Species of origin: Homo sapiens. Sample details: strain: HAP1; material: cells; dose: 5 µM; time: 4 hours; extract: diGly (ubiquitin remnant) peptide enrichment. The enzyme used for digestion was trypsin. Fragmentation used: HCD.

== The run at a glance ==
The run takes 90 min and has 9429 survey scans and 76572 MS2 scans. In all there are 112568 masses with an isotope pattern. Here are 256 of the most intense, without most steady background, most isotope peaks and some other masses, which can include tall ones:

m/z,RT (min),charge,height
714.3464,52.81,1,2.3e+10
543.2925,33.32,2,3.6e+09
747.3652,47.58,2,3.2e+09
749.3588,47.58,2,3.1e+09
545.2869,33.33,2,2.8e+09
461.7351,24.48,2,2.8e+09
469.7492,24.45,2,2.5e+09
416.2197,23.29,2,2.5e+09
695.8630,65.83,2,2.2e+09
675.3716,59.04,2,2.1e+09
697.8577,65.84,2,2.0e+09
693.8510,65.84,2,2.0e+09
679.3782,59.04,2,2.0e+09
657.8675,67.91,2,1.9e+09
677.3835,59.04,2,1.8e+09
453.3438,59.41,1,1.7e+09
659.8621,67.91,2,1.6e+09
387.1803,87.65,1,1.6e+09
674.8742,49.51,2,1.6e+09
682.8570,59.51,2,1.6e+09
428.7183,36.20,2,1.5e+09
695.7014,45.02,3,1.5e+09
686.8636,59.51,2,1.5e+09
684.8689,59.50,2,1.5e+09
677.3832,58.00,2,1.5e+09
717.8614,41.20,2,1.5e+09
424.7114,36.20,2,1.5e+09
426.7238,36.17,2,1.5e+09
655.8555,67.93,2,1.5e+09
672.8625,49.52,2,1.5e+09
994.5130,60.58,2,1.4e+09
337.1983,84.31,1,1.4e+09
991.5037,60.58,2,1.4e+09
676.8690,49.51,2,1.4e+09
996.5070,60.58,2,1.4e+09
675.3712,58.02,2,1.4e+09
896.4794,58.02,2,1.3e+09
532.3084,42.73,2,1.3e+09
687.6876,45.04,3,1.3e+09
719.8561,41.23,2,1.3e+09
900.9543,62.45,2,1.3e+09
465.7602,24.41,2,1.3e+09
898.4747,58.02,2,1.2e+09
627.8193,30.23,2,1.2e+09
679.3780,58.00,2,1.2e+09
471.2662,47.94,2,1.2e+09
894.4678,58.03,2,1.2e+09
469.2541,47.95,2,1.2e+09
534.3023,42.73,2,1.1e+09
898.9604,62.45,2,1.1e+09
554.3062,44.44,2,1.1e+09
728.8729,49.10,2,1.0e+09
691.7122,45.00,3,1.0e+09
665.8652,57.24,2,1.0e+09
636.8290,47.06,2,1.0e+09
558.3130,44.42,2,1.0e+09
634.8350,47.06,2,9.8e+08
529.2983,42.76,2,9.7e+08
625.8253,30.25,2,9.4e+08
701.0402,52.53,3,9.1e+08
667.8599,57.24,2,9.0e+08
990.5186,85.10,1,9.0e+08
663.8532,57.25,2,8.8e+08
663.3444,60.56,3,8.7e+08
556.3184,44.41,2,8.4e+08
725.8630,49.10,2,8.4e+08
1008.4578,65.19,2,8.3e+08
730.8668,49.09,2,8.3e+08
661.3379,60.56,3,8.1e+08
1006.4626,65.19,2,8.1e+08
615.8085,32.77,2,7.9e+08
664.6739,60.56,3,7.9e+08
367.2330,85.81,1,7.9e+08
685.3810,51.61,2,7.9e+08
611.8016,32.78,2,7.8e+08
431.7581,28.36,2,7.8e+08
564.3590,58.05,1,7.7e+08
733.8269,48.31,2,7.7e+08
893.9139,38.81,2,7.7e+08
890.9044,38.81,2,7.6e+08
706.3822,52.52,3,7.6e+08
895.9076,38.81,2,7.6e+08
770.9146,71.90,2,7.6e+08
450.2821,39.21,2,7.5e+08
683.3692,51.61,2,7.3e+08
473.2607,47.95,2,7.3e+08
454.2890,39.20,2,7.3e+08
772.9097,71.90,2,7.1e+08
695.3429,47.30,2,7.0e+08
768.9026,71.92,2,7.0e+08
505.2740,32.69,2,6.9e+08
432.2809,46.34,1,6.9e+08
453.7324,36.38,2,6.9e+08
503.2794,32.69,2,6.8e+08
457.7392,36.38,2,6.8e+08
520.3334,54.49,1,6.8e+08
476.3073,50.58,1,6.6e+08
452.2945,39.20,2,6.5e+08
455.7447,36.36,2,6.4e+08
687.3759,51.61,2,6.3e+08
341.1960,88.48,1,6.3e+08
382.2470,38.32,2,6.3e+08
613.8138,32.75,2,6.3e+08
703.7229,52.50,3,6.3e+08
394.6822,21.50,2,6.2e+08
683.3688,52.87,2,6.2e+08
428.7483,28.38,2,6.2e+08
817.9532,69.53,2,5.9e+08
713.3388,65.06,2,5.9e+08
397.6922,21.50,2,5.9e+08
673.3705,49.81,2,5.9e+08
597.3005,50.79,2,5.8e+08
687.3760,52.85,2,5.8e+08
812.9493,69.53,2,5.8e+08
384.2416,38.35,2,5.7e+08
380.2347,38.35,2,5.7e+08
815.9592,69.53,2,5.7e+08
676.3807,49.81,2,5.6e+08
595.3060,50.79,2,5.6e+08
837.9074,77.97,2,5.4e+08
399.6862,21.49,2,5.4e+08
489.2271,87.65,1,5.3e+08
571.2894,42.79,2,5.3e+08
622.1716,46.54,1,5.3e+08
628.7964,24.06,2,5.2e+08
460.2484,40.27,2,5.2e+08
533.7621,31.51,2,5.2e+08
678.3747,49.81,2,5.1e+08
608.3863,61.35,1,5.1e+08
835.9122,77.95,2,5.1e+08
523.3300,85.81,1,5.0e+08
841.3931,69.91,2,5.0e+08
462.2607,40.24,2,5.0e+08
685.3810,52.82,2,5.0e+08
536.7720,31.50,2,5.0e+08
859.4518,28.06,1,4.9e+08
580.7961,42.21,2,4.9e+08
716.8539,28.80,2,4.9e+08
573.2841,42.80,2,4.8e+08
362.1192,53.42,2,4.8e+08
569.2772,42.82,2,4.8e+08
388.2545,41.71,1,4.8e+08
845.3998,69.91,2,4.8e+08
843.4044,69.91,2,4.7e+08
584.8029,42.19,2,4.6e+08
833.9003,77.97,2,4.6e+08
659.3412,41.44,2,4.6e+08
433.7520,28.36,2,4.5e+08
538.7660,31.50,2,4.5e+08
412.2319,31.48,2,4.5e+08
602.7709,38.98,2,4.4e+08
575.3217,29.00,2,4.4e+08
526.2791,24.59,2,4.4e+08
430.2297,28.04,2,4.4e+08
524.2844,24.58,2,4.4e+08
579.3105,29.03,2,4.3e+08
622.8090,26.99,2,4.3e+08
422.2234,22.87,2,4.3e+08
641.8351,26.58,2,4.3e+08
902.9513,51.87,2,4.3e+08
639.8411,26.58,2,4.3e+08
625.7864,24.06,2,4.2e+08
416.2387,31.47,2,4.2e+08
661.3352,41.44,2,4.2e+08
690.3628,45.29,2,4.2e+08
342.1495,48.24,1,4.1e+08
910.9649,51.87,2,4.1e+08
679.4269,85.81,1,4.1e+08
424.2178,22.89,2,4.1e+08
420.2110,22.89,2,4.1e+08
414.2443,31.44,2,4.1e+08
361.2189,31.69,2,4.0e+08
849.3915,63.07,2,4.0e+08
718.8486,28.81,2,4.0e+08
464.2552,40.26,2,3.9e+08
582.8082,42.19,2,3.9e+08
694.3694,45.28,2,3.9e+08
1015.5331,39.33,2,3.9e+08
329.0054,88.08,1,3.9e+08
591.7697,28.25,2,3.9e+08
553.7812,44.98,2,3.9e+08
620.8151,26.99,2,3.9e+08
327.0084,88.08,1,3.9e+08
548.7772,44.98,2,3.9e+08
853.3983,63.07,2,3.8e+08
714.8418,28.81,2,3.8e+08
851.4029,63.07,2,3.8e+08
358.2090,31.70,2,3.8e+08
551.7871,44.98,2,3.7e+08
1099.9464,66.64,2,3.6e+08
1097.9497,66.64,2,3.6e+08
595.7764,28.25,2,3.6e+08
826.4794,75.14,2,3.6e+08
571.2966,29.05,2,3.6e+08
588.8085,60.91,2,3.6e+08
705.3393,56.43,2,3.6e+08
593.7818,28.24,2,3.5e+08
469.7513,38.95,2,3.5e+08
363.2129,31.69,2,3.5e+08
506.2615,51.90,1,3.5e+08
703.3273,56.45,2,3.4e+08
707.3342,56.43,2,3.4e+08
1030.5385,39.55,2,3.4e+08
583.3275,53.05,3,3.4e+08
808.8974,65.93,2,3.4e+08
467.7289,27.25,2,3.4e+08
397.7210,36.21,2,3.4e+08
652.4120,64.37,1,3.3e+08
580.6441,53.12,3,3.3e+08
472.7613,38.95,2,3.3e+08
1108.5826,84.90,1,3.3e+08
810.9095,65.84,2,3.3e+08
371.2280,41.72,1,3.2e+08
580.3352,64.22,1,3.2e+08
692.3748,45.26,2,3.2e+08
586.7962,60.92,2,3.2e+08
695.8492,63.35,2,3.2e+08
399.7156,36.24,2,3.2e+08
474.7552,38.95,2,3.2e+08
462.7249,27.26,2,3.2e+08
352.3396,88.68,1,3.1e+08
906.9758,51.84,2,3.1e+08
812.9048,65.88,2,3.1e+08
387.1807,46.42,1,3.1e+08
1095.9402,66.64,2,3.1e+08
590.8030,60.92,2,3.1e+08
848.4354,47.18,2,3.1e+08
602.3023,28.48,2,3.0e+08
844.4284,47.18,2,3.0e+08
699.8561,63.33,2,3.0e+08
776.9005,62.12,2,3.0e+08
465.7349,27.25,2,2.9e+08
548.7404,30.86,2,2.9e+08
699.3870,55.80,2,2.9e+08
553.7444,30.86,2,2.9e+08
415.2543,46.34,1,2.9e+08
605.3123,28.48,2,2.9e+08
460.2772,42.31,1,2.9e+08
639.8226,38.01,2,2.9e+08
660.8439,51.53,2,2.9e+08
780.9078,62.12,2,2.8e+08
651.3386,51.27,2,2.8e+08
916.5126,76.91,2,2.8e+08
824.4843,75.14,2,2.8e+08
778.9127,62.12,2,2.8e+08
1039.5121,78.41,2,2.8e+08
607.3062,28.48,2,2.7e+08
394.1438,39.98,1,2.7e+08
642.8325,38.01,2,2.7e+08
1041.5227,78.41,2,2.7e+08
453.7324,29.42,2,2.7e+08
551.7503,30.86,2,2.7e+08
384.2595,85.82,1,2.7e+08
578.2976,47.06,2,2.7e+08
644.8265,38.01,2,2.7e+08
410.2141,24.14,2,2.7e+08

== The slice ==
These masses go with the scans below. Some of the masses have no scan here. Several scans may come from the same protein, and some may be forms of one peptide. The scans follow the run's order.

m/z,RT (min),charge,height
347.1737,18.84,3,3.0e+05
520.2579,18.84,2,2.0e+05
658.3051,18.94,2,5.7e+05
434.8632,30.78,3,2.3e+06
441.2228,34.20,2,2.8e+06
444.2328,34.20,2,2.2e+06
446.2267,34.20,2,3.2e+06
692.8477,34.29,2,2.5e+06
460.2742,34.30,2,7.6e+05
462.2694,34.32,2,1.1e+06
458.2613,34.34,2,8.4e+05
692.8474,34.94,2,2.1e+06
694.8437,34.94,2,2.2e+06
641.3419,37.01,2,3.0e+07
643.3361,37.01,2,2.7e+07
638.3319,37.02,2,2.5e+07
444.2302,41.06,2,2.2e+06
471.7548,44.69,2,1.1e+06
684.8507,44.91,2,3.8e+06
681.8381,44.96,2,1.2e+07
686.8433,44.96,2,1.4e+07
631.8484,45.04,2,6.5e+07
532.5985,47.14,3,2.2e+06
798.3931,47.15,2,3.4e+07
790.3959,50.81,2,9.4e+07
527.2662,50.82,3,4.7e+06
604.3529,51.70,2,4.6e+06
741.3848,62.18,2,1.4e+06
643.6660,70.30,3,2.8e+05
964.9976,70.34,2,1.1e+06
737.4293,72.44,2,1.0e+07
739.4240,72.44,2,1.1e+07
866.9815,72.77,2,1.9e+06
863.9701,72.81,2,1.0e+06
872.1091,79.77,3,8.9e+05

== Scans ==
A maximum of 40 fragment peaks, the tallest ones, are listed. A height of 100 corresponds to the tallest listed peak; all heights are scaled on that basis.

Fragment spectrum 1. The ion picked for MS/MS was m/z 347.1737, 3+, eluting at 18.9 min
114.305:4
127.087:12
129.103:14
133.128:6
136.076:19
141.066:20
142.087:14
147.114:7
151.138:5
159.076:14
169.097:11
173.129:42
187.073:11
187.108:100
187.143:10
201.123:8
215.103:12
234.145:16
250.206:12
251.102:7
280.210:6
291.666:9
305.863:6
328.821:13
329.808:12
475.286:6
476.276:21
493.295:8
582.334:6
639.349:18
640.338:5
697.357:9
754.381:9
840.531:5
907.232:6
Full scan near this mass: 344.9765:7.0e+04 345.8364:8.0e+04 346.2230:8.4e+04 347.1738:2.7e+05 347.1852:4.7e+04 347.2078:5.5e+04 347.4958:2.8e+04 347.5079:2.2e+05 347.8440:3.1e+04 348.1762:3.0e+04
First choice: DVADYK[+114.0429]SK
Match probability: 95%
Source protein: High mobility group protein B3 (HMGB3, O15347)
Ions assigned:
y1-H2O: 129.103
imm Y: 136.076
y1: 147.114
internal AD-CO: 159.076
internal AD: 187.073
a2: 187.108
b2: 215.103
y2: 234.145
y3: 476.276
y4: 639.349
y5: 754.381

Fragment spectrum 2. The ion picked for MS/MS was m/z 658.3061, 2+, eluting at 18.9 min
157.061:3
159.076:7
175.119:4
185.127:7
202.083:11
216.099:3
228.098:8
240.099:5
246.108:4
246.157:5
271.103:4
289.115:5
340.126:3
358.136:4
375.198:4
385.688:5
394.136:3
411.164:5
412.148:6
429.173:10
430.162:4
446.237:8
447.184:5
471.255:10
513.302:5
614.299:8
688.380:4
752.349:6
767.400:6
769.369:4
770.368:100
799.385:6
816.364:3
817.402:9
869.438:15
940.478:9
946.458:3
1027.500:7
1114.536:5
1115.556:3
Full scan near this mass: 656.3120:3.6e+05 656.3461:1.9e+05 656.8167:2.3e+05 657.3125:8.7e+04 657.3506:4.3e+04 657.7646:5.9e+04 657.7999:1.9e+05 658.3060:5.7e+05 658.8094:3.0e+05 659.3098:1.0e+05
First choice: SNSSAVPSDSQAR[+10.0083]
Match probability: 99%
Source protein: Single-stranded DNA-binding protein 2 (SSBP2, P81877)
Ions assigned:
internal SA: 159.076
y1: 185.127
b2: 202.083
internal SQ: 216.099
internal SSA-H2O: 228.098
internal SSA: 246.108
b3-H2O: 271.103
b3: 289.115
b4-H2O: 358.136
y7^2: 385.688
b5-H2O: 429.173
b5-NH3: 430.162
b5: 447.184
y4: 471.255
y7: 770.368
y8: 869.438
y9: 940.478
y10: 1027.500
y11: 1114.536

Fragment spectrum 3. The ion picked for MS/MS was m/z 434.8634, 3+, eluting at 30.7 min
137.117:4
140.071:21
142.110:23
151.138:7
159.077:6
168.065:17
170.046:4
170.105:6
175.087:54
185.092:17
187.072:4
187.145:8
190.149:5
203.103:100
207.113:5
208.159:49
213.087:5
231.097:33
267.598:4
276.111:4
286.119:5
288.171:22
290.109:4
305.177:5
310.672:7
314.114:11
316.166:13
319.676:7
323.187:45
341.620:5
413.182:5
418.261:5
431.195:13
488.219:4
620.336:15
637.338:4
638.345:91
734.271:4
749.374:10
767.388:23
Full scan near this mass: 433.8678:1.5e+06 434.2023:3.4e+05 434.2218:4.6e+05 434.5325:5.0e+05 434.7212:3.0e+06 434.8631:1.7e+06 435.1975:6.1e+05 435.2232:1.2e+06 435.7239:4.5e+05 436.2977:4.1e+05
First choice: none found

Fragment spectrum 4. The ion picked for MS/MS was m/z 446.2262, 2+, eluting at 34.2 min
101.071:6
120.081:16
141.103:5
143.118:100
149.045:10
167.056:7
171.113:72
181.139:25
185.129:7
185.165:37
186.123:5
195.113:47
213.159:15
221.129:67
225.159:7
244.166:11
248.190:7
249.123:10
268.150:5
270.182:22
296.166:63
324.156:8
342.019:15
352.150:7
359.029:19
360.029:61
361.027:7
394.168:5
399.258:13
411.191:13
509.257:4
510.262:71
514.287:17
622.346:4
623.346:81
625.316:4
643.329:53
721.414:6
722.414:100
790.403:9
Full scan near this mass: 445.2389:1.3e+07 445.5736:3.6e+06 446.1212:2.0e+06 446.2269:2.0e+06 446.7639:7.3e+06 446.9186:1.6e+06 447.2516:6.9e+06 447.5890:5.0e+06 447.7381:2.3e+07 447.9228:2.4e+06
First choice: TFEDITR[+10.0083]
Match probability: 90%
Source protein: Solute carrier family 2, facilitated glucose transporter member 14 (SLC2A14, Q8TDB8) (or a close relative)
Ions assigned:
imm F: 120.081
y1: 185.129
a2: 221.129
b2: 249.123
y3: 399.258
y4: 514.287
y5-H2O: 625.316
y5: 643.329
y6: 790.403

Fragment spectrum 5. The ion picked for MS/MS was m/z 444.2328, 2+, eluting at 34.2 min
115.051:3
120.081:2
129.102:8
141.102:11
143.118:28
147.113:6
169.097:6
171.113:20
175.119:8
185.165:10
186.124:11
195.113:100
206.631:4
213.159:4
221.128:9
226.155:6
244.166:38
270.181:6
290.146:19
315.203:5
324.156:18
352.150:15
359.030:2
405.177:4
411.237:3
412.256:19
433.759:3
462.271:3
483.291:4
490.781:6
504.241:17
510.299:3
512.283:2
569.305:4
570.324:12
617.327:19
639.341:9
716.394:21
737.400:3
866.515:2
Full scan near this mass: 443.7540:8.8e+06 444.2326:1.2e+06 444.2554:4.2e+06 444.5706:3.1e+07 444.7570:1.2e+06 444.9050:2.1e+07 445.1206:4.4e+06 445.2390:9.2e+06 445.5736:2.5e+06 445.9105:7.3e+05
First choice: TFEDITR[+6.0201]
Match probability: 45%
Source protein: Solute carrier family 2, facilitated glucose transporter member 14 (SLC2A14, Q8TDB8) (or a close relative), if the peptide is right
Ions assigned:
imm F: 120.081
a2: 221.128
y4: 510.299
y5: 639.341

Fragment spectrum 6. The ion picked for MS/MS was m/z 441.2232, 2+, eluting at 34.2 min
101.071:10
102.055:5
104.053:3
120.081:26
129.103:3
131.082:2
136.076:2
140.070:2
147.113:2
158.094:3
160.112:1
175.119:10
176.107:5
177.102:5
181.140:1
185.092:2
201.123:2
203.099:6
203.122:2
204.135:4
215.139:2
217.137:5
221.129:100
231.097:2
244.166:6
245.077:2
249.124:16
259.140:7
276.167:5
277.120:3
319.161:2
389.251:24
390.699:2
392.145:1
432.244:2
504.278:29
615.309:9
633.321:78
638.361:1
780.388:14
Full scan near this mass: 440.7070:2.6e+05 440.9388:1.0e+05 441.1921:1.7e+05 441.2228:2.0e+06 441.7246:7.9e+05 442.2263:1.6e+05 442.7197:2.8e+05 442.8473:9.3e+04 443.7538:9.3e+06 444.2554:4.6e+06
Compared with scan 4, the neutral mass is about 10.01 Da lighter. Shared peaks include scan 4's b2. Shifted by that mass: scan 4's y1 to 175.119, y3 to 389.251, y4 to 504.278, y5 to 633.321, y6 to 780.388.
First choice: TFEDITR
Match probability: 99%
Source protein: Solute carrier family 2, facilitated glucose transporter member 14 (SLC2A14, Q8TDB8) (or a close relative)
Ions assigned:
imm E: 102.055
imm F: 120.081
y1-NH3: 158.094
y1: 175.119
internal IT: 215.139
a2: 221.129
internal ED: 245.077
b2: 249.124
y2-NH3: 259.140
y2: 276.167
internal FE: 277.120
y3: 389.251
y6^2: 390.699
internal FED: 392.145
y4: 504.278
y5-H2O: 615.309
y5: 633.321
y6: 780.388

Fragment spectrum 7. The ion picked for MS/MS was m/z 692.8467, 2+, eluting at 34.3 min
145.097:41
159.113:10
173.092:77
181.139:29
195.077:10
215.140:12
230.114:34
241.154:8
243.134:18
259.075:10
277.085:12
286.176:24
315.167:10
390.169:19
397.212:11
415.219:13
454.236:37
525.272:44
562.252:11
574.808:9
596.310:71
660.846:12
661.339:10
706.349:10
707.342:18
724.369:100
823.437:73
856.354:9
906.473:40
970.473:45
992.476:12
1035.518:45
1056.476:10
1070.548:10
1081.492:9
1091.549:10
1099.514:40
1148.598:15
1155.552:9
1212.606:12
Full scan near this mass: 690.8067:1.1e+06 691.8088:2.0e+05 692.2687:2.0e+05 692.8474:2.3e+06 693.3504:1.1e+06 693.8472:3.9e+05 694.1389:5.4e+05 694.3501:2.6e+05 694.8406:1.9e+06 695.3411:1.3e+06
First choice: TALEM[+15.9949]VQAAGTDR[+6.0201]
Match probability: 99%
Source protein: DNA-directed RNA polymerases I and III subunit RPAC2 (POLR1D, P0DPB6)
Ions assigned:
a2: 145.097
b2: 173.092
y1: 181.139
internal LE-CO: 215.140
internal AGT: 230.114
internal LE: 243.134
internal EM[+15.9949]-H2O: 259.075
internal EM[+15.9949]: 277.085
b3: 286.176
internal LEM[+15.9949]: 390.169
y3: 397.212
b4: 415.219
y4: 454.236
y5: 525.272
b5: 562.252
y6: 596.310
precursor-CH4SO^2: 660.846
y7-NH3: 707.342
y7: 724.369
y8: 823.437
y9-CH4SO: 906.473
y9: 970.473
y10-CH4SO: 1035.518
y10: 1099.514
y11-CH4SO: 1148.598
y11: 1212.606

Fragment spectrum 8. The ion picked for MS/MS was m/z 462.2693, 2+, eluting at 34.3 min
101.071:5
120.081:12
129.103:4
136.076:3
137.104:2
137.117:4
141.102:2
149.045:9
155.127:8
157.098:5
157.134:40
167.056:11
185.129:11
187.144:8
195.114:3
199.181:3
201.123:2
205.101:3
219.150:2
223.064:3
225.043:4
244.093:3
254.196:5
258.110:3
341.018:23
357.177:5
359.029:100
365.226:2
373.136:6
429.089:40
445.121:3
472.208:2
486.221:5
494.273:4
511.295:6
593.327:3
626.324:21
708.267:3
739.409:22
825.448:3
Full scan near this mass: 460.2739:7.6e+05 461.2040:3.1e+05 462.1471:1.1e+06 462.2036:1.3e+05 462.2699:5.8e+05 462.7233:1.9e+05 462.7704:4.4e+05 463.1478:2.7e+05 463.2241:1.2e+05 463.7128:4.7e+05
First choice: ALIDQEVK[+8.0142]
Match probability: 99%
Source protein: Acyl-protein thioesterase 1 (LYPLA1, O75608)
Ions assigned:
imm Q: 101.071
y1-H2O: 137.117
y1: 155.127
a2: 157.134
b2: 185.129
y2: 254.196
internal IDQ: 357.177
y3-H2O: 365.226
internal DQE: 373.136
internal DQEV: 472.208
internal IDQE: 486.221
y4-NH3: 494.273
y4: 511.295
y5: 626.324
y6: 739.409

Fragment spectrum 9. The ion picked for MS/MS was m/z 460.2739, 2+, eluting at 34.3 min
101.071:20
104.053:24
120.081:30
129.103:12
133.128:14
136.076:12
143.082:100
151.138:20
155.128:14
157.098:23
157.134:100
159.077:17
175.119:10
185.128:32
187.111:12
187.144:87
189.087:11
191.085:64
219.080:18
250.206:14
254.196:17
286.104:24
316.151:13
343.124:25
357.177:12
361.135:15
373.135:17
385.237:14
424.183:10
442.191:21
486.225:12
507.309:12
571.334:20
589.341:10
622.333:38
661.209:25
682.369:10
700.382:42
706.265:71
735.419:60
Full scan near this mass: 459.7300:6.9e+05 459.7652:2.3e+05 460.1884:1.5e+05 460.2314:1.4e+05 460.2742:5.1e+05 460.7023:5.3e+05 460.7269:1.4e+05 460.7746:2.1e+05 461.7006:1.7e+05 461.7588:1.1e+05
Relative to scan 8, this peptide measures about 3.99 Da lighter. Recurring here: that scan's b2. Moved by the same mass: scan 8's y1 to 151.138, y2 to 250.206, y4 to 507.309, y5 to 622.333, y6 to 735.419.
First choice: ALIDQEVK[+4.0251]
Match probability: 99%
Source protein: Acyl-protein thioesterase 1 (LYPLA1, O75608)
Ions assigned:
imm Q: 101.071
y1-H2O: 133.128
y1: 151.138
a2: 157.134
b2: 185.128
y2: 250.206
internal IDQ: 357.177
internal DQE: 373.135
y4: 507.309
y5: 622.333
y6: 735.419

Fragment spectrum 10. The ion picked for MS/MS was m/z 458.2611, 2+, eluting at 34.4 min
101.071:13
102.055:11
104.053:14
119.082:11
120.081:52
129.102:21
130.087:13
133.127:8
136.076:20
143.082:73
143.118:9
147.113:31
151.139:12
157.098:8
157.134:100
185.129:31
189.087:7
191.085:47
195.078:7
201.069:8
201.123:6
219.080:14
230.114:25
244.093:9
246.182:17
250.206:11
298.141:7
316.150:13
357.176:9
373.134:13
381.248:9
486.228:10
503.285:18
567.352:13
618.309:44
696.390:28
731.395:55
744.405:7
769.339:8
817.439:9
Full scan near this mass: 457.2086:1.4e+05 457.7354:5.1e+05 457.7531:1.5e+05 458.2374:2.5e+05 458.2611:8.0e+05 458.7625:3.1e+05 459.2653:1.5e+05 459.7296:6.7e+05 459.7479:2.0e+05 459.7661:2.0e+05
Compared with scan 9, the neutral mass is about 4.03 Da lighter. The peaks in common include scan 9's b2. Shifted by that mass: that scan's y1 to 147.113, y2 to 246.182, y4 to 503.285, y5 to 618.309, y6 to 731.395.
First choice: ALIDQEVK
Match probability: 95%
Source protein: Acyl-protein thioesterase 1 (LYPLA1, O75608)
Ions assigned:
imm Q: 101.071
imm E: 102.055
y1-H2O: 129.102
y1-NH3: 130.087
y1: 147.113
a2: 157.134
b2: 185.129
y2: 246.182
internal IDQ: 357.176
internal DQE: 373.134
y4: 503.285
y5: 618.309
y6: 731.395

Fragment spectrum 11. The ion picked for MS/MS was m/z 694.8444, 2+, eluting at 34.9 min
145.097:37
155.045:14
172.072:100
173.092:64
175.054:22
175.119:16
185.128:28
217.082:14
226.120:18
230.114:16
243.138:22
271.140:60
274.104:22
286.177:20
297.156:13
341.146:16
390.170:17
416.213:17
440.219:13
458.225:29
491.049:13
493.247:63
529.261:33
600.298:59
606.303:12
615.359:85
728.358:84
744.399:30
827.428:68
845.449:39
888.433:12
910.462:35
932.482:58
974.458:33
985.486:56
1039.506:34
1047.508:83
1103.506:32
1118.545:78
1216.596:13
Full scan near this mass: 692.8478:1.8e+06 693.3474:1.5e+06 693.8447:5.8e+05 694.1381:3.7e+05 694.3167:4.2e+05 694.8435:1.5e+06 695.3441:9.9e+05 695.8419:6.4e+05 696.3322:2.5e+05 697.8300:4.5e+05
Against scan 7, this peptide measures about 4.00 Da heavier. Shared peaks include that scan's b2 and b3. Shifted by that mass: that scan's y4 to 458.225, y5 to 529.261, y6 to 600.298, y7 to 728.358, y8 to 827.428.
First choice: TALEM[+15.9949]VQAAGTDR[+10.0083]
Match probability: 99%
Source protein: DNA-directed RNA polymerases I and III subunit RPAC2 (POLR1D, P0DPB6)
Ions assigned:
a2: 145.097
b2: 173.092
y1: 185.128
internal AGT: 230.114
internal QAA: 271.140
internal GTD: 274.104
b3: 286.177
internal LEM[+15.9949]: 390.170
y4-H2O: 440.219
y4: 458.225
y5: 529.261
y6: 600.298
y7: 728.358
y8: 827.428
y9-CH4SO: 910.462
y9: 974.458
y10-CH4SO: 1039.506
y10: 1103.506
y11: 1216.596

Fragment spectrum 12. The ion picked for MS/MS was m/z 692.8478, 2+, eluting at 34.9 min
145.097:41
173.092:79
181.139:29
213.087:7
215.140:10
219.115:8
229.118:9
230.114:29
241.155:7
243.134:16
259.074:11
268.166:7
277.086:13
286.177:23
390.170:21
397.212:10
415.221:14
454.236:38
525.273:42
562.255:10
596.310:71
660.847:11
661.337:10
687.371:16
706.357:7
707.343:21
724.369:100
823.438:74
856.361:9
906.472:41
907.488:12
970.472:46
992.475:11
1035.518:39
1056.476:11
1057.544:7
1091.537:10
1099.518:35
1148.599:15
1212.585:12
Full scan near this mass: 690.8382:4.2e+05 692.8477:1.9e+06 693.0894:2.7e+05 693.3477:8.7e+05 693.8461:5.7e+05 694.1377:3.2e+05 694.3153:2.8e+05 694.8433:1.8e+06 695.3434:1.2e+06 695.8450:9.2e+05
Same precursor as scan 7. Shared peaks include scan 7's y3, y4, y5, y6, y7, y8, y9 and y10.
First choice: TALEM[+15.9949]VQAAGTDR[+6.0201]
Match probability: 99%
Source protein: DNA-directed RNA polymerases I and III subunit RPAC2 (POLR1D, P0DPB6)
Ions assigned:
a2: 145.097
b2: 173.092
y1: 181.139
internal LE-CO: 215.140
internal AGT: 230.114
internal LE: 243.134
internal EM[+15.9949]-H2O: 259.074
b3-H2O: 268.166
internal EM[+15.9949]: 277.086
b3: 286.177
internal LEM[+15.9949]: 390.170
y3: 397.212
b4: 415.221
y4: 454.236
y5: 525.273
b5: 562.255
y6: 596.310
precursor-CH4SO^2: 660.847
y7-H2O: 706.357
y7-NH3: 707.343
y7: 724.369
y8: 823.438
y9-CH4SO: 906.472
y9: 970.472
y10-CH4SO: 1035.518
y10: 1099.518
y11-CH4SO: 1148.599

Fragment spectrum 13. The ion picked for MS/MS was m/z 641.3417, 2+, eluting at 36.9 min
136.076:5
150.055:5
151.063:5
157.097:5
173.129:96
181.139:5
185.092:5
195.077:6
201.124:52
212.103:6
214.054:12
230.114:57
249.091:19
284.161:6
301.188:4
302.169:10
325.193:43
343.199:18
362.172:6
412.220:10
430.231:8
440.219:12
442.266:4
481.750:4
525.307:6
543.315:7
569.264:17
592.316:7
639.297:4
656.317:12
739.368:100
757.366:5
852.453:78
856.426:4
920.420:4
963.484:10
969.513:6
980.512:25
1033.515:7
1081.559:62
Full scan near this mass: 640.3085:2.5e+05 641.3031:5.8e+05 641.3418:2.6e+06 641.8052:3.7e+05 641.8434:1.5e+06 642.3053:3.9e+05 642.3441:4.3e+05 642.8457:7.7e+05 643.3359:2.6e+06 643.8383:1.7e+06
First choice: TVTQLVAEDGSR[+6.0201]
Match probability: 99%
Source protein: TraB domain-containing protein (TRABD, Q9H4I3)
Ions assigned:
a2: 173.129
y1: 181.139
b2: 201.124
internal TQ-H2O: 212.103
internal TQ: 230.114
b3-H2O: 284.161
b3: 302.169
y3: 325.193
internal TQL: 343.199
b4-H2O: 412.220
b4: 430.231
y4: 440.219
internal VTQL: 442.266
y9-H2O^2: 481.750
b5-H2O: 525.307
b5: 543.315
y5: 569.264
y7: 739.368
y8: 852.453
y9-NH3: 963.484
y9: 980.512
y10: 1081.559

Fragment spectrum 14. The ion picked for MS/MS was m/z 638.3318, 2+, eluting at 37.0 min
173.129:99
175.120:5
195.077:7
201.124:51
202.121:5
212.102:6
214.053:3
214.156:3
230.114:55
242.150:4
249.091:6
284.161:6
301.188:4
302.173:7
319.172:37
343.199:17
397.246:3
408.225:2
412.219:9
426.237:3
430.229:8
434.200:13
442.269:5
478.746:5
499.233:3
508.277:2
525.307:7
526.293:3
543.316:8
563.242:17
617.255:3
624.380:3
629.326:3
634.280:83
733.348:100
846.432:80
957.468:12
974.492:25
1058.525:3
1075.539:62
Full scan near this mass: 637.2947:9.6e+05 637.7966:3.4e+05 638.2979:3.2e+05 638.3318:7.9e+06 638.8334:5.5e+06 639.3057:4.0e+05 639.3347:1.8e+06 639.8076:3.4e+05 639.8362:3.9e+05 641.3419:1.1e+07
Relative to scan 13, this peptide measures about 6.02 Da lighter. The peaks in common include that scan's b2, b3, b4 and b5. Shifted by that mass: that scan's y1 to 175.120, y3 to 319.172, y4 to 434.200, y5 to 563.242, y7 to 733.348.
First choice: TVTQLVAEDGSR
Match probability: 99%
Source protein: TraB domain-containing protein (TRABD, Q9H4I3)
Ions assigned:
a2: 173.129
y1: 175.120
b2: 201.124
internal TQ-CO: 202.121
internal TQ-H2O: 212.102
internal QL-CO: 214.156
internal TQ: 230.114
internal QL: 242.150
b3-H2O: 284.161
b3: 302.173
y3: 319.172
internal TQL: 343.199
b4-H2O: 412.219
b4: 430.229
y4: 434.200
internal VTQL: 442.269
y9-H2O^2: 478.746
b5-H2O: 525.307
b5-NH3: 526.293
b5: 543.316
y5: 563.242
y6-NH3: 617.255
precursor-H2O^2: 629.326
y6: 634.280
y7: 733.348
y8: 846.432
y9-NH3: 957.468
y9: 974.492
y10: 1075.539

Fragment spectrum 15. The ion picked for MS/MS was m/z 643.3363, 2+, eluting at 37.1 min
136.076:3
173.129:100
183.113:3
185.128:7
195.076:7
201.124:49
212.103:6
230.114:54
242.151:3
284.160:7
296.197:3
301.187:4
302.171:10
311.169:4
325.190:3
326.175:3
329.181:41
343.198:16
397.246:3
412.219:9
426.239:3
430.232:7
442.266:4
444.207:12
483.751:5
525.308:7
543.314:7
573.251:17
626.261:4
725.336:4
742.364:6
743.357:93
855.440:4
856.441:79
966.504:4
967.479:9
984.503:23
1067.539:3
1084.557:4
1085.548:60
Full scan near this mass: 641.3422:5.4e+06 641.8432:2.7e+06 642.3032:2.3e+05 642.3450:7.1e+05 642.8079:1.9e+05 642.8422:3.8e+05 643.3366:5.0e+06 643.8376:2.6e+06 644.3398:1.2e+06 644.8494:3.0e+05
Compared with scan 14, the neutral mass is about 10.01 Da heavier. The peaks in common include that scan's b2, b3, b4 and b5. Shifted by that mass: scan 14's y1 to 185.128, y3 to 329.181, y4 to 444.207, y5 to 573.251, y7 to 743.357.
First choice: TVTQLVAEDGSR[+10.0083]
Match probability: 99%
Source protein: TraB domain-containing protein (TRABD, Q9H4I3)
Ions assigned:
a2: 173.129
b2-H2O: 183.113
y1: 185.128
b2: 201.124
internal TQ-H2O: 212.103
internal TQ: 230.114
internal QL: 242.151
b3-H2O: 284.160
b3: 302.171
y3-H2O: 311.169
internal TQL-H2O: 325.190
y3: 329.181
internal TQL: 343.198
b4-H2O: 412.219
b4: 430.232
internal VTQL: 442.266
y4: 444.207
y9-H2O^2: 483.751
b5-H2O: 525.308
b5: 543.314
y5: 573.251
y7: 743.357
y8: 856.441
y9-NH3: 967.479
y9: 984.503
y10-H2O: 1067.539
y10: 1085.548

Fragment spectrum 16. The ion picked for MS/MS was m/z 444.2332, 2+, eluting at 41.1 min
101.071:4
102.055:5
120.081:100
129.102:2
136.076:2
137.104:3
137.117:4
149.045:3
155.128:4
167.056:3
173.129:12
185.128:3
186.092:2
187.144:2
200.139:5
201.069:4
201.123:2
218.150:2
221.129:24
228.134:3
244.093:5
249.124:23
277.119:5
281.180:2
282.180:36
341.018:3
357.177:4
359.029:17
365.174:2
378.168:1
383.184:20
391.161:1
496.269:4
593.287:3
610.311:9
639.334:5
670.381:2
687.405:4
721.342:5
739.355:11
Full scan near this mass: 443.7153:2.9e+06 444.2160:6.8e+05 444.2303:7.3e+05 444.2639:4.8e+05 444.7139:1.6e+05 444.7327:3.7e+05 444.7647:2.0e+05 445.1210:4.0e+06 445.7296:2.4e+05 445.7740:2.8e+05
First choice: no peptide assigned

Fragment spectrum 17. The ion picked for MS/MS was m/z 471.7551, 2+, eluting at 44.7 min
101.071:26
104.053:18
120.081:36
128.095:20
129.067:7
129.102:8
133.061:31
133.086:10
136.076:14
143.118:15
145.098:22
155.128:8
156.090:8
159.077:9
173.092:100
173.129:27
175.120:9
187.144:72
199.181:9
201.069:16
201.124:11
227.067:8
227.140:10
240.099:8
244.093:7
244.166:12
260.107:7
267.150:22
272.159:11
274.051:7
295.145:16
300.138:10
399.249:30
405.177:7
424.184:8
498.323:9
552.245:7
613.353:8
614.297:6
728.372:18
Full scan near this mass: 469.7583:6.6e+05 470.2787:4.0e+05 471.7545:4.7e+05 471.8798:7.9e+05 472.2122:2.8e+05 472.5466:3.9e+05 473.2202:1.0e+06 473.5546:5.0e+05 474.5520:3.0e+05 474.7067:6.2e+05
First choice: TIDDVPFK[+8.0142]
Match probability: 85%
Source protein: Folliculin-interacting protein 1 (FNIP1, Q8TF40)
Ions assigned:
imm F: 120.081
y1: 155.128
a2: 187.144
y3: 399.249
y4: 498.323
y5: 613.353
y6: 728.372

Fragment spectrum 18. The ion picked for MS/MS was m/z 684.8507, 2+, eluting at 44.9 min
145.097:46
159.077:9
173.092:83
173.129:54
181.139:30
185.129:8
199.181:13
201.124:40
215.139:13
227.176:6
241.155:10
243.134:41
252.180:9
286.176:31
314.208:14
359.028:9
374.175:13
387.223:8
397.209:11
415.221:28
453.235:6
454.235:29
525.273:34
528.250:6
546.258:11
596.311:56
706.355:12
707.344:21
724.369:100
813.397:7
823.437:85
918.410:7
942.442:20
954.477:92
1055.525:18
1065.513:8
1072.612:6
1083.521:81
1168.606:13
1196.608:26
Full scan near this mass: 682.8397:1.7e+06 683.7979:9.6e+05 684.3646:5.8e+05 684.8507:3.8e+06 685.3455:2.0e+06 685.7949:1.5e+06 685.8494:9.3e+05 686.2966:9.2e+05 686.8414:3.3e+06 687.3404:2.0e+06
Against scan 7, this peptide measures about 15.99 Da lighter. Shared peaks include that scan's b3, b4, y1, y4, y5, y6, y7 and y8. Moved by the same mass: scan 7's b5 to 546.258, y9 to 954.477, y10 to 1083.521, y11 to 1196.608.
First choice: TALEMVQAAGTDR[+6.0201]
Match probability: 99%
Source protein: DNA-directed RNA polymerases I and III subunit RPAC2 (POLR1D, P0DPB6)
Ions assigned:
a2: 145.097
internal GT: 159.077
b2: 173.092
y1: 181.139
internal AL: 185.129
internal LE-CO: 215.139
internal LE: 243.134
b3: 286.176
internal LEM: 374.175
a4: 387.223
b4: 415.221
y4: 454.235
y5: 525.273
b5-H2O: 528.250
b5: 546.258
y6: 596.311
y7-H2O: 706.355
y7-NH3: 707.344
y7: 724.369
y8: 823.437
y9: 954.477
b11-H2O: 1055.525
y10-H2O: 1065.513
y10: 1083.521
y11: 1196.608

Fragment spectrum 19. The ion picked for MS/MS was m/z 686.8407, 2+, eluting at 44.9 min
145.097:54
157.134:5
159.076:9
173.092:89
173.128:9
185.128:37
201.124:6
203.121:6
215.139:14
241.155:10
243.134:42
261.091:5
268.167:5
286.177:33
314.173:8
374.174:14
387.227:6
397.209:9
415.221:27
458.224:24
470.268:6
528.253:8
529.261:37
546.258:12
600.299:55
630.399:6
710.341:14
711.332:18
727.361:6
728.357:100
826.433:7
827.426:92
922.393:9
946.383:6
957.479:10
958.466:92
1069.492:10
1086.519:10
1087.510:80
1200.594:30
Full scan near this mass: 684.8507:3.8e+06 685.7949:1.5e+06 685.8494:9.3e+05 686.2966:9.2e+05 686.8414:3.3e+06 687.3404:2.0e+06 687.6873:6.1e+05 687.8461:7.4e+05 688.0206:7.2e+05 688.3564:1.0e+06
Compared with scan 11, the neutral mass is about 16.01 Da lighter. The peaks in common include scan 11's b2, b3, y1, y4, y5, y6, y7 and y8. Shifted by that mass: scan 11's y9 to 958.466, y10 to 1087.510, y11 to 1200.594.
First choice: TALEMVQAAGTDR[+10.0083]
Match probability: 99%
Source protein: DNA-directed RNA polymerases I and III subunit RPAC2 (POLR1D, P0DPB6)
Ions assigned:
a2: 145.097
internal GT: 159.076
b2: 173.092
y1: 185.128
internal LE-CO: 215.139
internal LE: 243.134
internal EM: 261.091
b3-H2O: 268.167
b3: 286.177
internal ALE: 314.173
internal LEM: 374.174
a4: 387.227
b4-H2O: 397.209
b4: 415.221
y4: 458.224
b5-H2O: 528.253
y5: 529.261
b5: 546.258
y6: 600.299
y7-H2O: 710.341
y7-NH3: 711.332
y7: 728.357
y8: 827.426
y9: 958.466
y10-H2O: 1069.492
y10: 1087.510
y11: 1200.594

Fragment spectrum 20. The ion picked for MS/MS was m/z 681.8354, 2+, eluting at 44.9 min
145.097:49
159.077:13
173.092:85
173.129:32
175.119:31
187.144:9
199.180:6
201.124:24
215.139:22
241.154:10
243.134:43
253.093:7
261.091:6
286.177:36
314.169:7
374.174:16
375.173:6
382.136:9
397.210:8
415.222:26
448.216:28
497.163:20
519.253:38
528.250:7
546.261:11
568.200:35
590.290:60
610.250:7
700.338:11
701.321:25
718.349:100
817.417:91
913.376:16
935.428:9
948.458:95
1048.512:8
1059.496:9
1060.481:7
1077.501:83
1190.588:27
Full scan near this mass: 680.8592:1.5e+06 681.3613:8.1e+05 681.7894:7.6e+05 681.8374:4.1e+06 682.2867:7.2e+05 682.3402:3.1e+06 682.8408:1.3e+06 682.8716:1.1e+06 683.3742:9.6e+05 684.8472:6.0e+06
Compared with scan 18, this peptide measures about 6.03 Da lighter. Shared peaks include scan 18's b2, b3, b4 and b5. Moved by the same mass: scan 18's y4 to 448.216, y5 to 519.253, y6 to 590.290, y7 to 718.349, y8 to 817.417.
First choice: TALEMVQAAGTDR
Match probability: 99%
Source protein: DNA-directed RNA polymerases I and III subunit RPAC2 (POLR1D, P0DPB6)
Ions assigned:
a2: 145.097
internal GT: 159.077
b2: 173.092
y1: 175.119
internal LE-CO: 215.139
internal LE: 243.134
internal EM: 261.091
b3: 286.177
internal ALE: 314.169
internal LEM: 374.174
b4-H2O: 397.210
b4: 415.222
y4: 448.216
y5: 519.253
b5-H2O: 528.250
b5: 546.261
y6: 590.290
y7-H2O: 700.338
y7-NH3: 701.321
y7: 718.349
y8: 817.417
y9: 948.458
y10-H2O: 1059.496
y10-NH3: 1060.481
y10: 1077.501
y11: 1190.588

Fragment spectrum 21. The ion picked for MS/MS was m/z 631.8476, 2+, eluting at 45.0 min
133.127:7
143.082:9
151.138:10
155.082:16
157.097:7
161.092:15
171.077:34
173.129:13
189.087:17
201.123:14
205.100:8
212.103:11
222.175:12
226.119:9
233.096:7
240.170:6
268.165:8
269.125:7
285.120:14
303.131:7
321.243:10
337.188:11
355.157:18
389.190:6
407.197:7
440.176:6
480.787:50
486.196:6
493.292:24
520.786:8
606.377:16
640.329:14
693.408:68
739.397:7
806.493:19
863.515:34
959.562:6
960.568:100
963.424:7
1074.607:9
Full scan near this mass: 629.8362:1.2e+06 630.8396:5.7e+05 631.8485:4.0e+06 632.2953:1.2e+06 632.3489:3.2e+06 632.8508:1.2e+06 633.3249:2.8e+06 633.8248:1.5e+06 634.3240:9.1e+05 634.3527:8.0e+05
First choice: STNPGISIGDVAK[+4.0251]
Match probability: 99%
Source protein: High mobility group protein B3 (HMGB3, O15347)
Ions assigned:
y1-H2O: 133.127
y1: 151.138
internal PG: 155.082
a2: 161.092
b2-H2O: 171.077
internal IS-CO: 173.129
b2: 189.087
internal IS: 201.123
internal NP: 212.103
y2: 222.175
internal PGI: 268.165
internal NPG: 269.125
b3-H2O: 285.120
b3: 303.131
y3: 321.243
b5-NH3: 440.176
y10^2: 480.787
y5: 493.292
y6: 606.377
y7: 693.408
y8: 806.493
y9: 863.515
y10: 960.568
y11: 1074.607

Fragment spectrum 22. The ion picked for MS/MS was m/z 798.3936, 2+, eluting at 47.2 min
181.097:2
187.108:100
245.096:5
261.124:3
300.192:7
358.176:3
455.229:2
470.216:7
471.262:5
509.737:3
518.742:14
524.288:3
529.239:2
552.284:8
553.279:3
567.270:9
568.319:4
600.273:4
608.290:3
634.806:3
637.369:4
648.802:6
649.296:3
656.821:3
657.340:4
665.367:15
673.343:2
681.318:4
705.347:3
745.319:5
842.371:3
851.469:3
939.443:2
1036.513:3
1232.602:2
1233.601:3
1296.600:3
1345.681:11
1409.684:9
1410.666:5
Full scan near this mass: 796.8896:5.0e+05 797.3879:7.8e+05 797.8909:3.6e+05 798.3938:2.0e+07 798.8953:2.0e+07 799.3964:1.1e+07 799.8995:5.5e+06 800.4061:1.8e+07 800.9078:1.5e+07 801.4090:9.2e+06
First choice: M[+15.9949]PEK[+114.0429]EPPPPYLPA
Match probability: 99%
Source protein: Lysosomal-associated transmembrane protein 4A (LAPTM4A, Q15012)
Ions assigned:
b2-CH4SO: 181.097
y2: 187.108
b2: 245.096
internal PY: 261.124
y3: 300.192
internal PPY: 358.176
internal PPPY: 455.229
b7^2: 470.216
internal PPYL: 471.262
b8-H2O^2: 509.737
b8^2: 518.742
internal PPPPY: 552.284
b9^2: 567.270
b10^2: 648.802
internal PPPPYL: 665.367
b5-CH4SO: 681.318
b11^2: 705.347
b5: 745.319
b6: 842.371
y8: 851.469
b10-CH4SO: 1232.602
b10-CH4SO iso1: 1233.601
b10: 1296.600
b11-CH4SO: 1345.681
b11: 1409.684

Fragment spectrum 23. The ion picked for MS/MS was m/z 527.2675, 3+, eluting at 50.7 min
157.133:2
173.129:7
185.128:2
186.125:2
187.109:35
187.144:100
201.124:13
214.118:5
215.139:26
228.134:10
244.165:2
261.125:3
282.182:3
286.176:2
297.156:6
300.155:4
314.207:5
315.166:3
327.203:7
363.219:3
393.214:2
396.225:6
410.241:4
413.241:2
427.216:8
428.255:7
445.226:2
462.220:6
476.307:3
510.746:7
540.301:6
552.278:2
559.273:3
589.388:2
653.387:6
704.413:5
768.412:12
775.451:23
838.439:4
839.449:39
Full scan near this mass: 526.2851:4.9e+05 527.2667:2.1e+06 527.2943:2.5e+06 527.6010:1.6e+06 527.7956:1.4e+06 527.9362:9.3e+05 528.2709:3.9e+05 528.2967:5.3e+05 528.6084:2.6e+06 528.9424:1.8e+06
Relative to scan 22, this peptide measures about 15.99 Da lighter. The peaks in common include that scan's y2. Moved by the same mass, divided by the ion's charge: that scan's b7^2 to 462.220, b8^2 to 510.746, b9^2 to 559.273.
First choice: MPEK[+114.0429]EPPPPYLPA
Match probability: 90%
Source protein: Lysosomal-associated transmembrane protein 4A (LAPTM4A, Q15012)
Ions assigned:
y2: 187.109
y3-H2O: 282.182
b7^2: 462.220
b8^2: 510.746
b9^2: 559.273

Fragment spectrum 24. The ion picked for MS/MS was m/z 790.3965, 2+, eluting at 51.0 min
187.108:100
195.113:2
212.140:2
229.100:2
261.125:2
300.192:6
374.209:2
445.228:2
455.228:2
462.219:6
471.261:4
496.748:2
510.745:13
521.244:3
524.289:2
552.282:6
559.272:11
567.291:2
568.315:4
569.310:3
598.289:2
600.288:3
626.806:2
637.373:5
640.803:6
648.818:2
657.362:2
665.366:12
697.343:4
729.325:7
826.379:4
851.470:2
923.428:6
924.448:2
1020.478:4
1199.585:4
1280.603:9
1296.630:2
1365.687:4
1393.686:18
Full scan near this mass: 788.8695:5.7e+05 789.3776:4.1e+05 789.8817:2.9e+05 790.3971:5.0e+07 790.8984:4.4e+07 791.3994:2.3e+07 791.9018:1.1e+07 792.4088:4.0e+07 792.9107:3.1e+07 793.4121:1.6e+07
The same neutral mass as scan 23, at another charge and at about the same time. Recurring here: that scan's b7^2, b8^2, b9^2 and y2.
First choice: MPEK[+114.0429]EPPPPYLPA
Match probability: 95%
Source protein: Lysosomal-associated transmembrane protein 4A (LAPTM4A, Q15012)
Ions assigned:
y2: 187.108
internal PP: 195.113
b2: 229.100
internal PY: 261.125
y3: 300.192
internal PYL: 374.209
internal PPPY: 455.228
b7^2: 462.219
internal PPYL: 471.261
b8^2: 510.745
internal PPPPY: 552.282
b9^2: 559.272
internal PPPYL: 568.315
b4: 600.288
b10^2: 640.803
y6: 657.362
internal PPPPYL: 665.366
b11^2: 697.343
b5: 729.325
b6: 826.379
y8: 851.470
b7: 923.428
b8: 1020.478
b10: 1280.603
a11: 1365.687
b11: 1393.686

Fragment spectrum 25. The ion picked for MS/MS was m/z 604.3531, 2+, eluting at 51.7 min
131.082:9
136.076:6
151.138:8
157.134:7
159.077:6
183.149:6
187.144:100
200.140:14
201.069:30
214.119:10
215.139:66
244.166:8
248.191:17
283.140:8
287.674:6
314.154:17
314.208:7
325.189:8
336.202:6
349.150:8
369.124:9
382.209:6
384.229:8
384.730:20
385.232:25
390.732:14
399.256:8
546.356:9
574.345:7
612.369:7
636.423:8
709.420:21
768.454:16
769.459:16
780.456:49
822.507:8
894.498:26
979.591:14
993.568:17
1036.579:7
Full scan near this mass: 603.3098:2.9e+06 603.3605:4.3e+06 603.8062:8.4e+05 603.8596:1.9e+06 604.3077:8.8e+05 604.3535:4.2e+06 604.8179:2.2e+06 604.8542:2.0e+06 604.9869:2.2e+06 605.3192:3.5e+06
First choice: TLVNPANVTFK[+4.0251]
Match probability: 99%
Source protein: Acyl-protein thioesterase 1 (LYPLA1, O75608)
Ions assigned:
y1: 151.138
a2: 187.144
internal VN: 214.119
b2: 215.139
internal NPA: 283.140
b3: 314.208
internal VNPA: 382.209
y7^2: 390.732
y3: 399.256
y5: 612.369
y7: 780.456
y8: 894.498
y9: 993.568

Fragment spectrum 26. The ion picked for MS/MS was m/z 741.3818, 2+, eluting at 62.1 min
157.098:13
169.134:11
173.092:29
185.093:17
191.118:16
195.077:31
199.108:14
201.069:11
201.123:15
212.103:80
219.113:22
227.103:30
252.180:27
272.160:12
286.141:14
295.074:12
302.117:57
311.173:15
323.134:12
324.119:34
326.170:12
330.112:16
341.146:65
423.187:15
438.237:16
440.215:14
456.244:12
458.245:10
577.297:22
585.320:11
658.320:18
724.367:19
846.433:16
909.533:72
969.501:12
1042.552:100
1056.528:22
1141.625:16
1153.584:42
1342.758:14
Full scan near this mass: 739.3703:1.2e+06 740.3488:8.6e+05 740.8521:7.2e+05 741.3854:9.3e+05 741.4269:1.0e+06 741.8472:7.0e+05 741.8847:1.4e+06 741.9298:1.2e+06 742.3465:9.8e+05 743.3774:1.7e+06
First choice: NPEVPVNFAEFSK[+4.0251]
Match probability: 90%
Source protein: High mobility group protein B3 (HMGB3, O15347)
Ions assigned:
b2-NH3: 195.077
b2: 212.103
internal PVN: 311.173
b3-H2O: 323.134
b3-NH3: 324.119
internal PEV: 326.170
b3: 341.146
b4-NH3: 423.187
b4: 440.215
internal PVNF: 458.245
y5: 585.320
internal PVNFAE: 658.320
y7: 846.433
y9: 1042.552
y10: 1141.625

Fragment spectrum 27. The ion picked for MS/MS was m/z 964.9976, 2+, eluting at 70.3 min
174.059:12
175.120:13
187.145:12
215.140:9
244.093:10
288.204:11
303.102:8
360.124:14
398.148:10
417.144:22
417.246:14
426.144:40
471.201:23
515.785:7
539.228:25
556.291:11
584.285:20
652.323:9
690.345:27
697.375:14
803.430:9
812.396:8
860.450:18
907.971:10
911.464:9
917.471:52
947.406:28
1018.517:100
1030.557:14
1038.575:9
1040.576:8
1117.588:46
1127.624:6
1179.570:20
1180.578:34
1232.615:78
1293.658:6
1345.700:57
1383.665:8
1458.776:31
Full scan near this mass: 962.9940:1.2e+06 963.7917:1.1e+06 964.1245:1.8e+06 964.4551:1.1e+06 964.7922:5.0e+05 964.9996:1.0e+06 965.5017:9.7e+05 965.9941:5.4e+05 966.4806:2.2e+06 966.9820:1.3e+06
First choice: C[+125.0477]K[+114.0429]LLDVTGGLGTDELR
Match probability: 90%
Source protein: Ribosomal biogenesis protein LAS1L (LAS1L, Q9Y4W2)
Ions assigned:
y1: 175.120
y2: 288.204
y3: 417.246
b2: 471.201
a3: 556.291
b3: 584.285
y6: 690.345
b4: 697.375
y7: 803.430
b5: 812.396
y8: 860.450
b6: 911.464
y9: 917.471
y10: 1018.517
y11: 1117.588
y12: 1232.615
y13: 1345.700
y14: 1458.776

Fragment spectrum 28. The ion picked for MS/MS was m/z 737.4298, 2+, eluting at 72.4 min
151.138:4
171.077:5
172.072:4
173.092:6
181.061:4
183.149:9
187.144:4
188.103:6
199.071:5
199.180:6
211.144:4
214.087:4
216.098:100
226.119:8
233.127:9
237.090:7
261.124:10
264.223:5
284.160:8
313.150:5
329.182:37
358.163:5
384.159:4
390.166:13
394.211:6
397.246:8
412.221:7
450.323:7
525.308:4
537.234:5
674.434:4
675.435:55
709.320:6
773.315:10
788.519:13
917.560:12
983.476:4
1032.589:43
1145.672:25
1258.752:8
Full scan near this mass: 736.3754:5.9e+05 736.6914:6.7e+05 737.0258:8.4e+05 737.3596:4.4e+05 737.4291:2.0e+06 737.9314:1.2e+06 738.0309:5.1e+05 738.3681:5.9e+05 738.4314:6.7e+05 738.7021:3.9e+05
First choice: TNLLDELPQSVLK[+4.0251]
Match probability: 99%
Source protein: Serine/threonine-protein kinase VRK2 (VRK2, Q86Y07)
Ions assigned:
y1: 151.138
internal LP-CO: 183.149
a2: 188.103
b2-NH3: 199.071
internal LP: 211.144
b2: 216.098
internal PQ: 226.119
y2: 264.223
internal PQS: 313.150
b3: 329.182
internal LDE: 358.163
internal PQSV: 412.221
y4: 450.323
internal PQSVL: 525.308
y6: 675.435
y7: 788.519
y8: 917.560
y9: 1032.589
y10: 1145.672
y11: 1258.752

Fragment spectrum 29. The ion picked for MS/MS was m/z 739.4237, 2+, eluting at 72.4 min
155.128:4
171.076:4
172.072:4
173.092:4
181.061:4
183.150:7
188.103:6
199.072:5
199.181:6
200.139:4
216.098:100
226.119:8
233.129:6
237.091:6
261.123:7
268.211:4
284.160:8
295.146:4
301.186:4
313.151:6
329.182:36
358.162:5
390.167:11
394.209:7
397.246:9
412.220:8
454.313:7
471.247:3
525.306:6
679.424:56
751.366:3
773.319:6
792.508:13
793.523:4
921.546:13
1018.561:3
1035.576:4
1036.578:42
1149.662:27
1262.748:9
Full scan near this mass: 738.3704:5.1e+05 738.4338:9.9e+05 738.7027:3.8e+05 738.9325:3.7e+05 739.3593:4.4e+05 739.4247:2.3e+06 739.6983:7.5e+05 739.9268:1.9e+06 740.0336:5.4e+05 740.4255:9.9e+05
Compared with scan 28, the neutral mass is about 3.99 Da heavier. Recurring here: scan 28's b2 and b3. Moved by the same mass: scan 28's y1 to 155.128, y2 to 268.211, y4 to 454.313, y6 to 679.424, y7 to 792.508.
First choice: TNLLDELPQSVLK[+8.0142]
Match probability: 99%
Source protein: Serine/threonine-protein kinase VRK2 (VRK2, Q86Y07)
Ions assigned:
y1: 155.128
a2: 188.103
b2-NH3: 199.072
b2: 216.098
internal PQ: 226.119
y2: 268.211
a3: 301.186
internal PQS: 313.151
b3: 329.182
internal LDE: 358.162
internal PQSV: 412.220
y4: 454.313
internal LLDE: 471.247
internal PQSVL: 525.306
y6: 679.424
y7: 792.508
y8: 921.546
y9-H2O: 1018.561
y9: 1036.578
y10: 1149.662
y11: 1262.748

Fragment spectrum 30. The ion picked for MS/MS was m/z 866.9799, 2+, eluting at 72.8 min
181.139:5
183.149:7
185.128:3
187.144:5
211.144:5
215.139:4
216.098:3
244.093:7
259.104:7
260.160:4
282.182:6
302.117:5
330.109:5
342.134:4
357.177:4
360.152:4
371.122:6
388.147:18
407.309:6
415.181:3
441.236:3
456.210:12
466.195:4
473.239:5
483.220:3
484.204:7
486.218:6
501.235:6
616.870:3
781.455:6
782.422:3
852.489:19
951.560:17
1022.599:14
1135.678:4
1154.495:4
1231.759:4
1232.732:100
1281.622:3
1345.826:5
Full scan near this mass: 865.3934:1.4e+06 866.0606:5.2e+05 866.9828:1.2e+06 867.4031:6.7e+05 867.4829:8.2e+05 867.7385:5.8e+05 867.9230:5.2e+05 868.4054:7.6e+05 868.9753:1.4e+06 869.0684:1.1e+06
First choice: SGNELPLAVASTADLIR[+6.0201]
Match probability: 99%
Source protein: Ribosomal biogenesis protein LAS1L (LAS1L, Q9Y4W2)
Ions assigned:
y1: 181.139
internal LP-CO: 183.149
internal LA: 185.128
internal LP: 211.144
internal NE-CO: 216.098
internal NE: 244.093
b3: 259.104
internal PLA: 282.182
internal NEL: 357.177
a4: 360.152
b4-NH3: 371.122
b4: 388.147
y3: 407.309
a5: 473.239
b5-H2O: 483.220
b5-NH3: 484.204
b5: 501.235
y12^2: 616.870
y7: 781.455
y8: 852.489
y9: 951.560
y10: 1022.599
y11: 1135.678
y12: 1232.732
y13: 1345.826

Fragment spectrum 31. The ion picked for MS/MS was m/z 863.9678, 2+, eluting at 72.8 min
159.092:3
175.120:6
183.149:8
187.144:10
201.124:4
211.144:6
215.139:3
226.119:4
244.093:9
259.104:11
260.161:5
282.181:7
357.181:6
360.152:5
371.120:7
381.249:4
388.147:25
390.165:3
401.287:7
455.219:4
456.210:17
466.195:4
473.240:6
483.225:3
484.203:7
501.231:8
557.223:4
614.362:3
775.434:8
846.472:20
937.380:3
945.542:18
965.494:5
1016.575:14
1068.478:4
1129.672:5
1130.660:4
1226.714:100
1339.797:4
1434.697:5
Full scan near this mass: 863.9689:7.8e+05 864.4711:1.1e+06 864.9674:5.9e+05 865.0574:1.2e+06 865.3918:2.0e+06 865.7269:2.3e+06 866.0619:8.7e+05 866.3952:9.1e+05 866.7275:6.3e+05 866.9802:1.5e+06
Compared with scan 30, this peptide measures about 6.02 Da lighter. Recurring here: that scan's b3, b4 and b5. Moved by the same mass: scan 30's y1 to 175.120, y3 to 401.287, y7 to 775.434, y8 to 846.472, y9 to 945.542.
First choice: SGNELPLAVASTADLIR
Match probability: 99%
Source protein: Ribosomal biogenesis protein LAS1L (LAS1L, Q9Y4W2)
Ions assigned:
y1: 175.120
internal LP-CO: 183.149
internal LP: 211.144
internal NE: 244.093
b3: 259.104
internal PLA: 282.181
internal NEL: 357.181
a4: 360.152
b4-NH3: 371.120
internal PLAV: 381.249
b4: 388.147
y3: 401.287
a5: 473.240
b5-H2O: 483.225
b5-NH3: 484.203
b5: 501.231
y7: 775.434
y8: 846.472
y9: 945.542
y10: 1016.575
y11: 1129.672
y12: 1226.714
y13: 1339.797

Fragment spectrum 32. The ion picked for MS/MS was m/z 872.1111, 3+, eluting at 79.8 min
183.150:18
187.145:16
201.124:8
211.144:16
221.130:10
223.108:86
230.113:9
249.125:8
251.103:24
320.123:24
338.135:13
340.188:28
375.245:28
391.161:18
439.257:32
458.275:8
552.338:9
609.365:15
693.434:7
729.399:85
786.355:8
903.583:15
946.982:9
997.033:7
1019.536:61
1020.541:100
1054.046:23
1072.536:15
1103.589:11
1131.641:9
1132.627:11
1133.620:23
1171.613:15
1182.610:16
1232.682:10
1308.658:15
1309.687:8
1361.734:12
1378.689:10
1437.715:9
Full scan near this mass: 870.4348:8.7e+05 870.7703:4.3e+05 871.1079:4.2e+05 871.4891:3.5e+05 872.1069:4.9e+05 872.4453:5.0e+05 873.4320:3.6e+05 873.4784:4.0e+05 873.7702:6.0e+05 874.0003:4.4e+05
First choice: SYSAVDVLQTLEHVDLDPQEPPR[+6.0201]
Match probability: 99%
Source protein: Malonyl-CoA-acyl carrier protein transacylase, mitochondrial (MCAT, Q8IVS2)
Ions assigned:
a2: 223.108
internal QT: 230.113
b2: 251.103
b3-H2O: 320.123
b3: 338.135
y3: 375.245
b4-H2O: 391.161
y6: 729.399
y16^2: 946.982
y18^2: 1054.046
y9: 1072.536
y19^2: 1103.589
y10: 1171.613
y21^2: 1182.610
y11: 1308.658
y12: 1437.715

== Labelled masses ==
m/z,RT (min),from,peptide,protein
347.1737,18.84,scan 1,DVADYK[+114.0429]SK,HMGB3
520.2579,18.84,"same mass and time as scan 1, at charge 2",DVADYK[+114.0429]SK,HMGB3
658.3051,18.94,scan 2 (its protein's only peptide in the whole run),SNSSAVPSDSQAR[+10.0083],SSBP2 (rests on one peptide)
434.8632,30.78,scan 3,no label,-
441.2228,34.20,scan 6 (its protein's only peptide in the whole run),TFEDITR,SLC2A14 (or a close relative) (rests on one peptide)
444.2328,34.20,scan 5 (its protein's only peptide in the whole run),TFEDITR[+6.0201] (only a guess),"SLC2A14 (or a close relative), if the peptide is right (rests on one peptide)"
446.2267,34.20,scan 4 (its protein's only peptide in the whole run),TFEDITR[+10.0083],SLC2A14 (or a close relative) (rests on one peptide)
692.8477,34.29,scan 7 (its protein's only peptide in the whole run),TALEM[+15.9949]VQAAGTDR[+6.0201],POLR1D (rests on one peptide)
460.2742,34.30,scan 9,ALIDQEVK[+4.0251],LYPLA1
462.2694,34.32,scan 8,ALIDQEVK[+8.0142],LYPLA1
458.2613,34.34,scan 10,ALIDQEVK,LYPLA1
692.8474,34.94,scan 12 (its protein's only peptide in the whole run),TALEM[+15.9949]VQAAGTDR[+6.0201],POLR1D (rests on one peptide)
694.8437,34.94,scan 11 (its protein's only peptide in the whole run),TALEM[+15.9949]VQAAGTDR[+10.0083],POLR1D (rests on one peptide)
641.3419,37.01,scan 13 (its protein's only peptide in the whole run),TVTQLVAEDGSR[+6.0201],TRABD (rests on one peptide)
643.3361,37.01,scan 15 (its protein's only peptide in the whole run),TVTQLVAEDGSR[+10.0083],TRABD (rests on one peptide)
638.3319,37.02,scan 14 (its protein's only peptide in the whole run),TVTQLVAEDGSR,TRABD (rests on one peptide)
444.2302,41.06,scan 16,no label,-
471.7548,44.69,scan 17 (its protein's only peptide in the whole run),TIDDVPFK[+8.0142],FNIP1 (rests on one peptide)
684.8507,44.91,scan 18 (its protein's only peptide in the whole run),TALEMVQAAGTDR[+6.0201],POLR1D (rests on one peptide)
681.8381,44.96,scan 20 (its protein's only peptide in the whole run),TALEMVQAAGTDR,POLR1D (rests on one peptide)
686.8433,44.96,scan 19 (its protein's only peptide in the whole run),TALEMVQAAGTDR[+10.0083],POLR1D (rests on one peptide)
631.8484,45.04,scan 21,STNPGISIGDVAK[+4.0251],HMGB3
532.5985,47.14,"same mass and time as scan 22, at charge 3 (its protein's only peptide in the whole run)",M[+15.9949]PEK[+114.0429]EPPPPYLPA,LAPTM4A (rests on one peptide)
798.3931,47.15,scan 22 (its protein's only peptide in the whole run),M[+15.9949]PEK[+114.0429]EPPPPYLPA,LAPTM4A (rests on one peptide)
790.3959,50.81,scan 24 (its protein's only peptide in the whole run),MPEK[+114.0429]EPPPPYLPA,LAPTM4A (rests on one peptide)
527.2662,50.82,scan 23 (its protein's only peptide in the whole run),MPEK[+114.0429]EPPPPYLPA,LAPTM4A (rests on one peptide)
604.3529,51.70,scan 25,TLVNPANVTFK[+4.0251],LYPLA1
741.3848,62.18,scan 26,NPEVPVNFAEFSK[+4.0251],HMGB3
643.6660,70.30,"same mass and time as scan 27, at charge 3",C[+125.0477]K[+114.0429]LLDVTGGLGTDELR,LAS1L
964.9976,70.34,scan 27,C[+125.0477]K[+114.0429]LLDVTGGLGTDELR,LAS1L
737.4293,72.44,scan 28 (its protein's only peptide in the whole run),TNLLDELPQSVLK[+4.0251],VRK2 (rests on one peptide)
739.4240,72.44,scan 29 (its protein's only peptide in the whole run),TNLLDELPQSVLK[+8.0142],VRK2 (rests on one peptide)
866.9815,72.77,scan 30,SGNELPLAVASTADLIR[+6.0201],LAS1L
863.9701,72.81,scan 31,SGNELPLAVASTADLIR,LAS1L
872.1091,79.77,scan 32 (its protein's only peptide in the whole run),SYSAVDVLQTLEHVDLDPQEPPR[+6.0201],MCAT (rests on one peptide)

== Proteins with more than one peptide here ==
- Scans 1, 21 and 26: 3 peptides of High mobility group protein B3 (HMGB3, O15347). These scans cover residues 31-43, 113-125 and 156-163 of its 200 residues.
- Scans 8, 9, 10 and 25: 2 peptides of Acyl-protein thioesterase 1 (LYPLA1, O75608). These scans cover residues 98-105 and 191-201 of its 230 residues.
- Scans 27, 30 and 31: 2 peptides of Ribosomal biogenesis protein LAS1L (LAS1L, Q9Y4W2). These scans cover residues 80-112 of its 734 residues.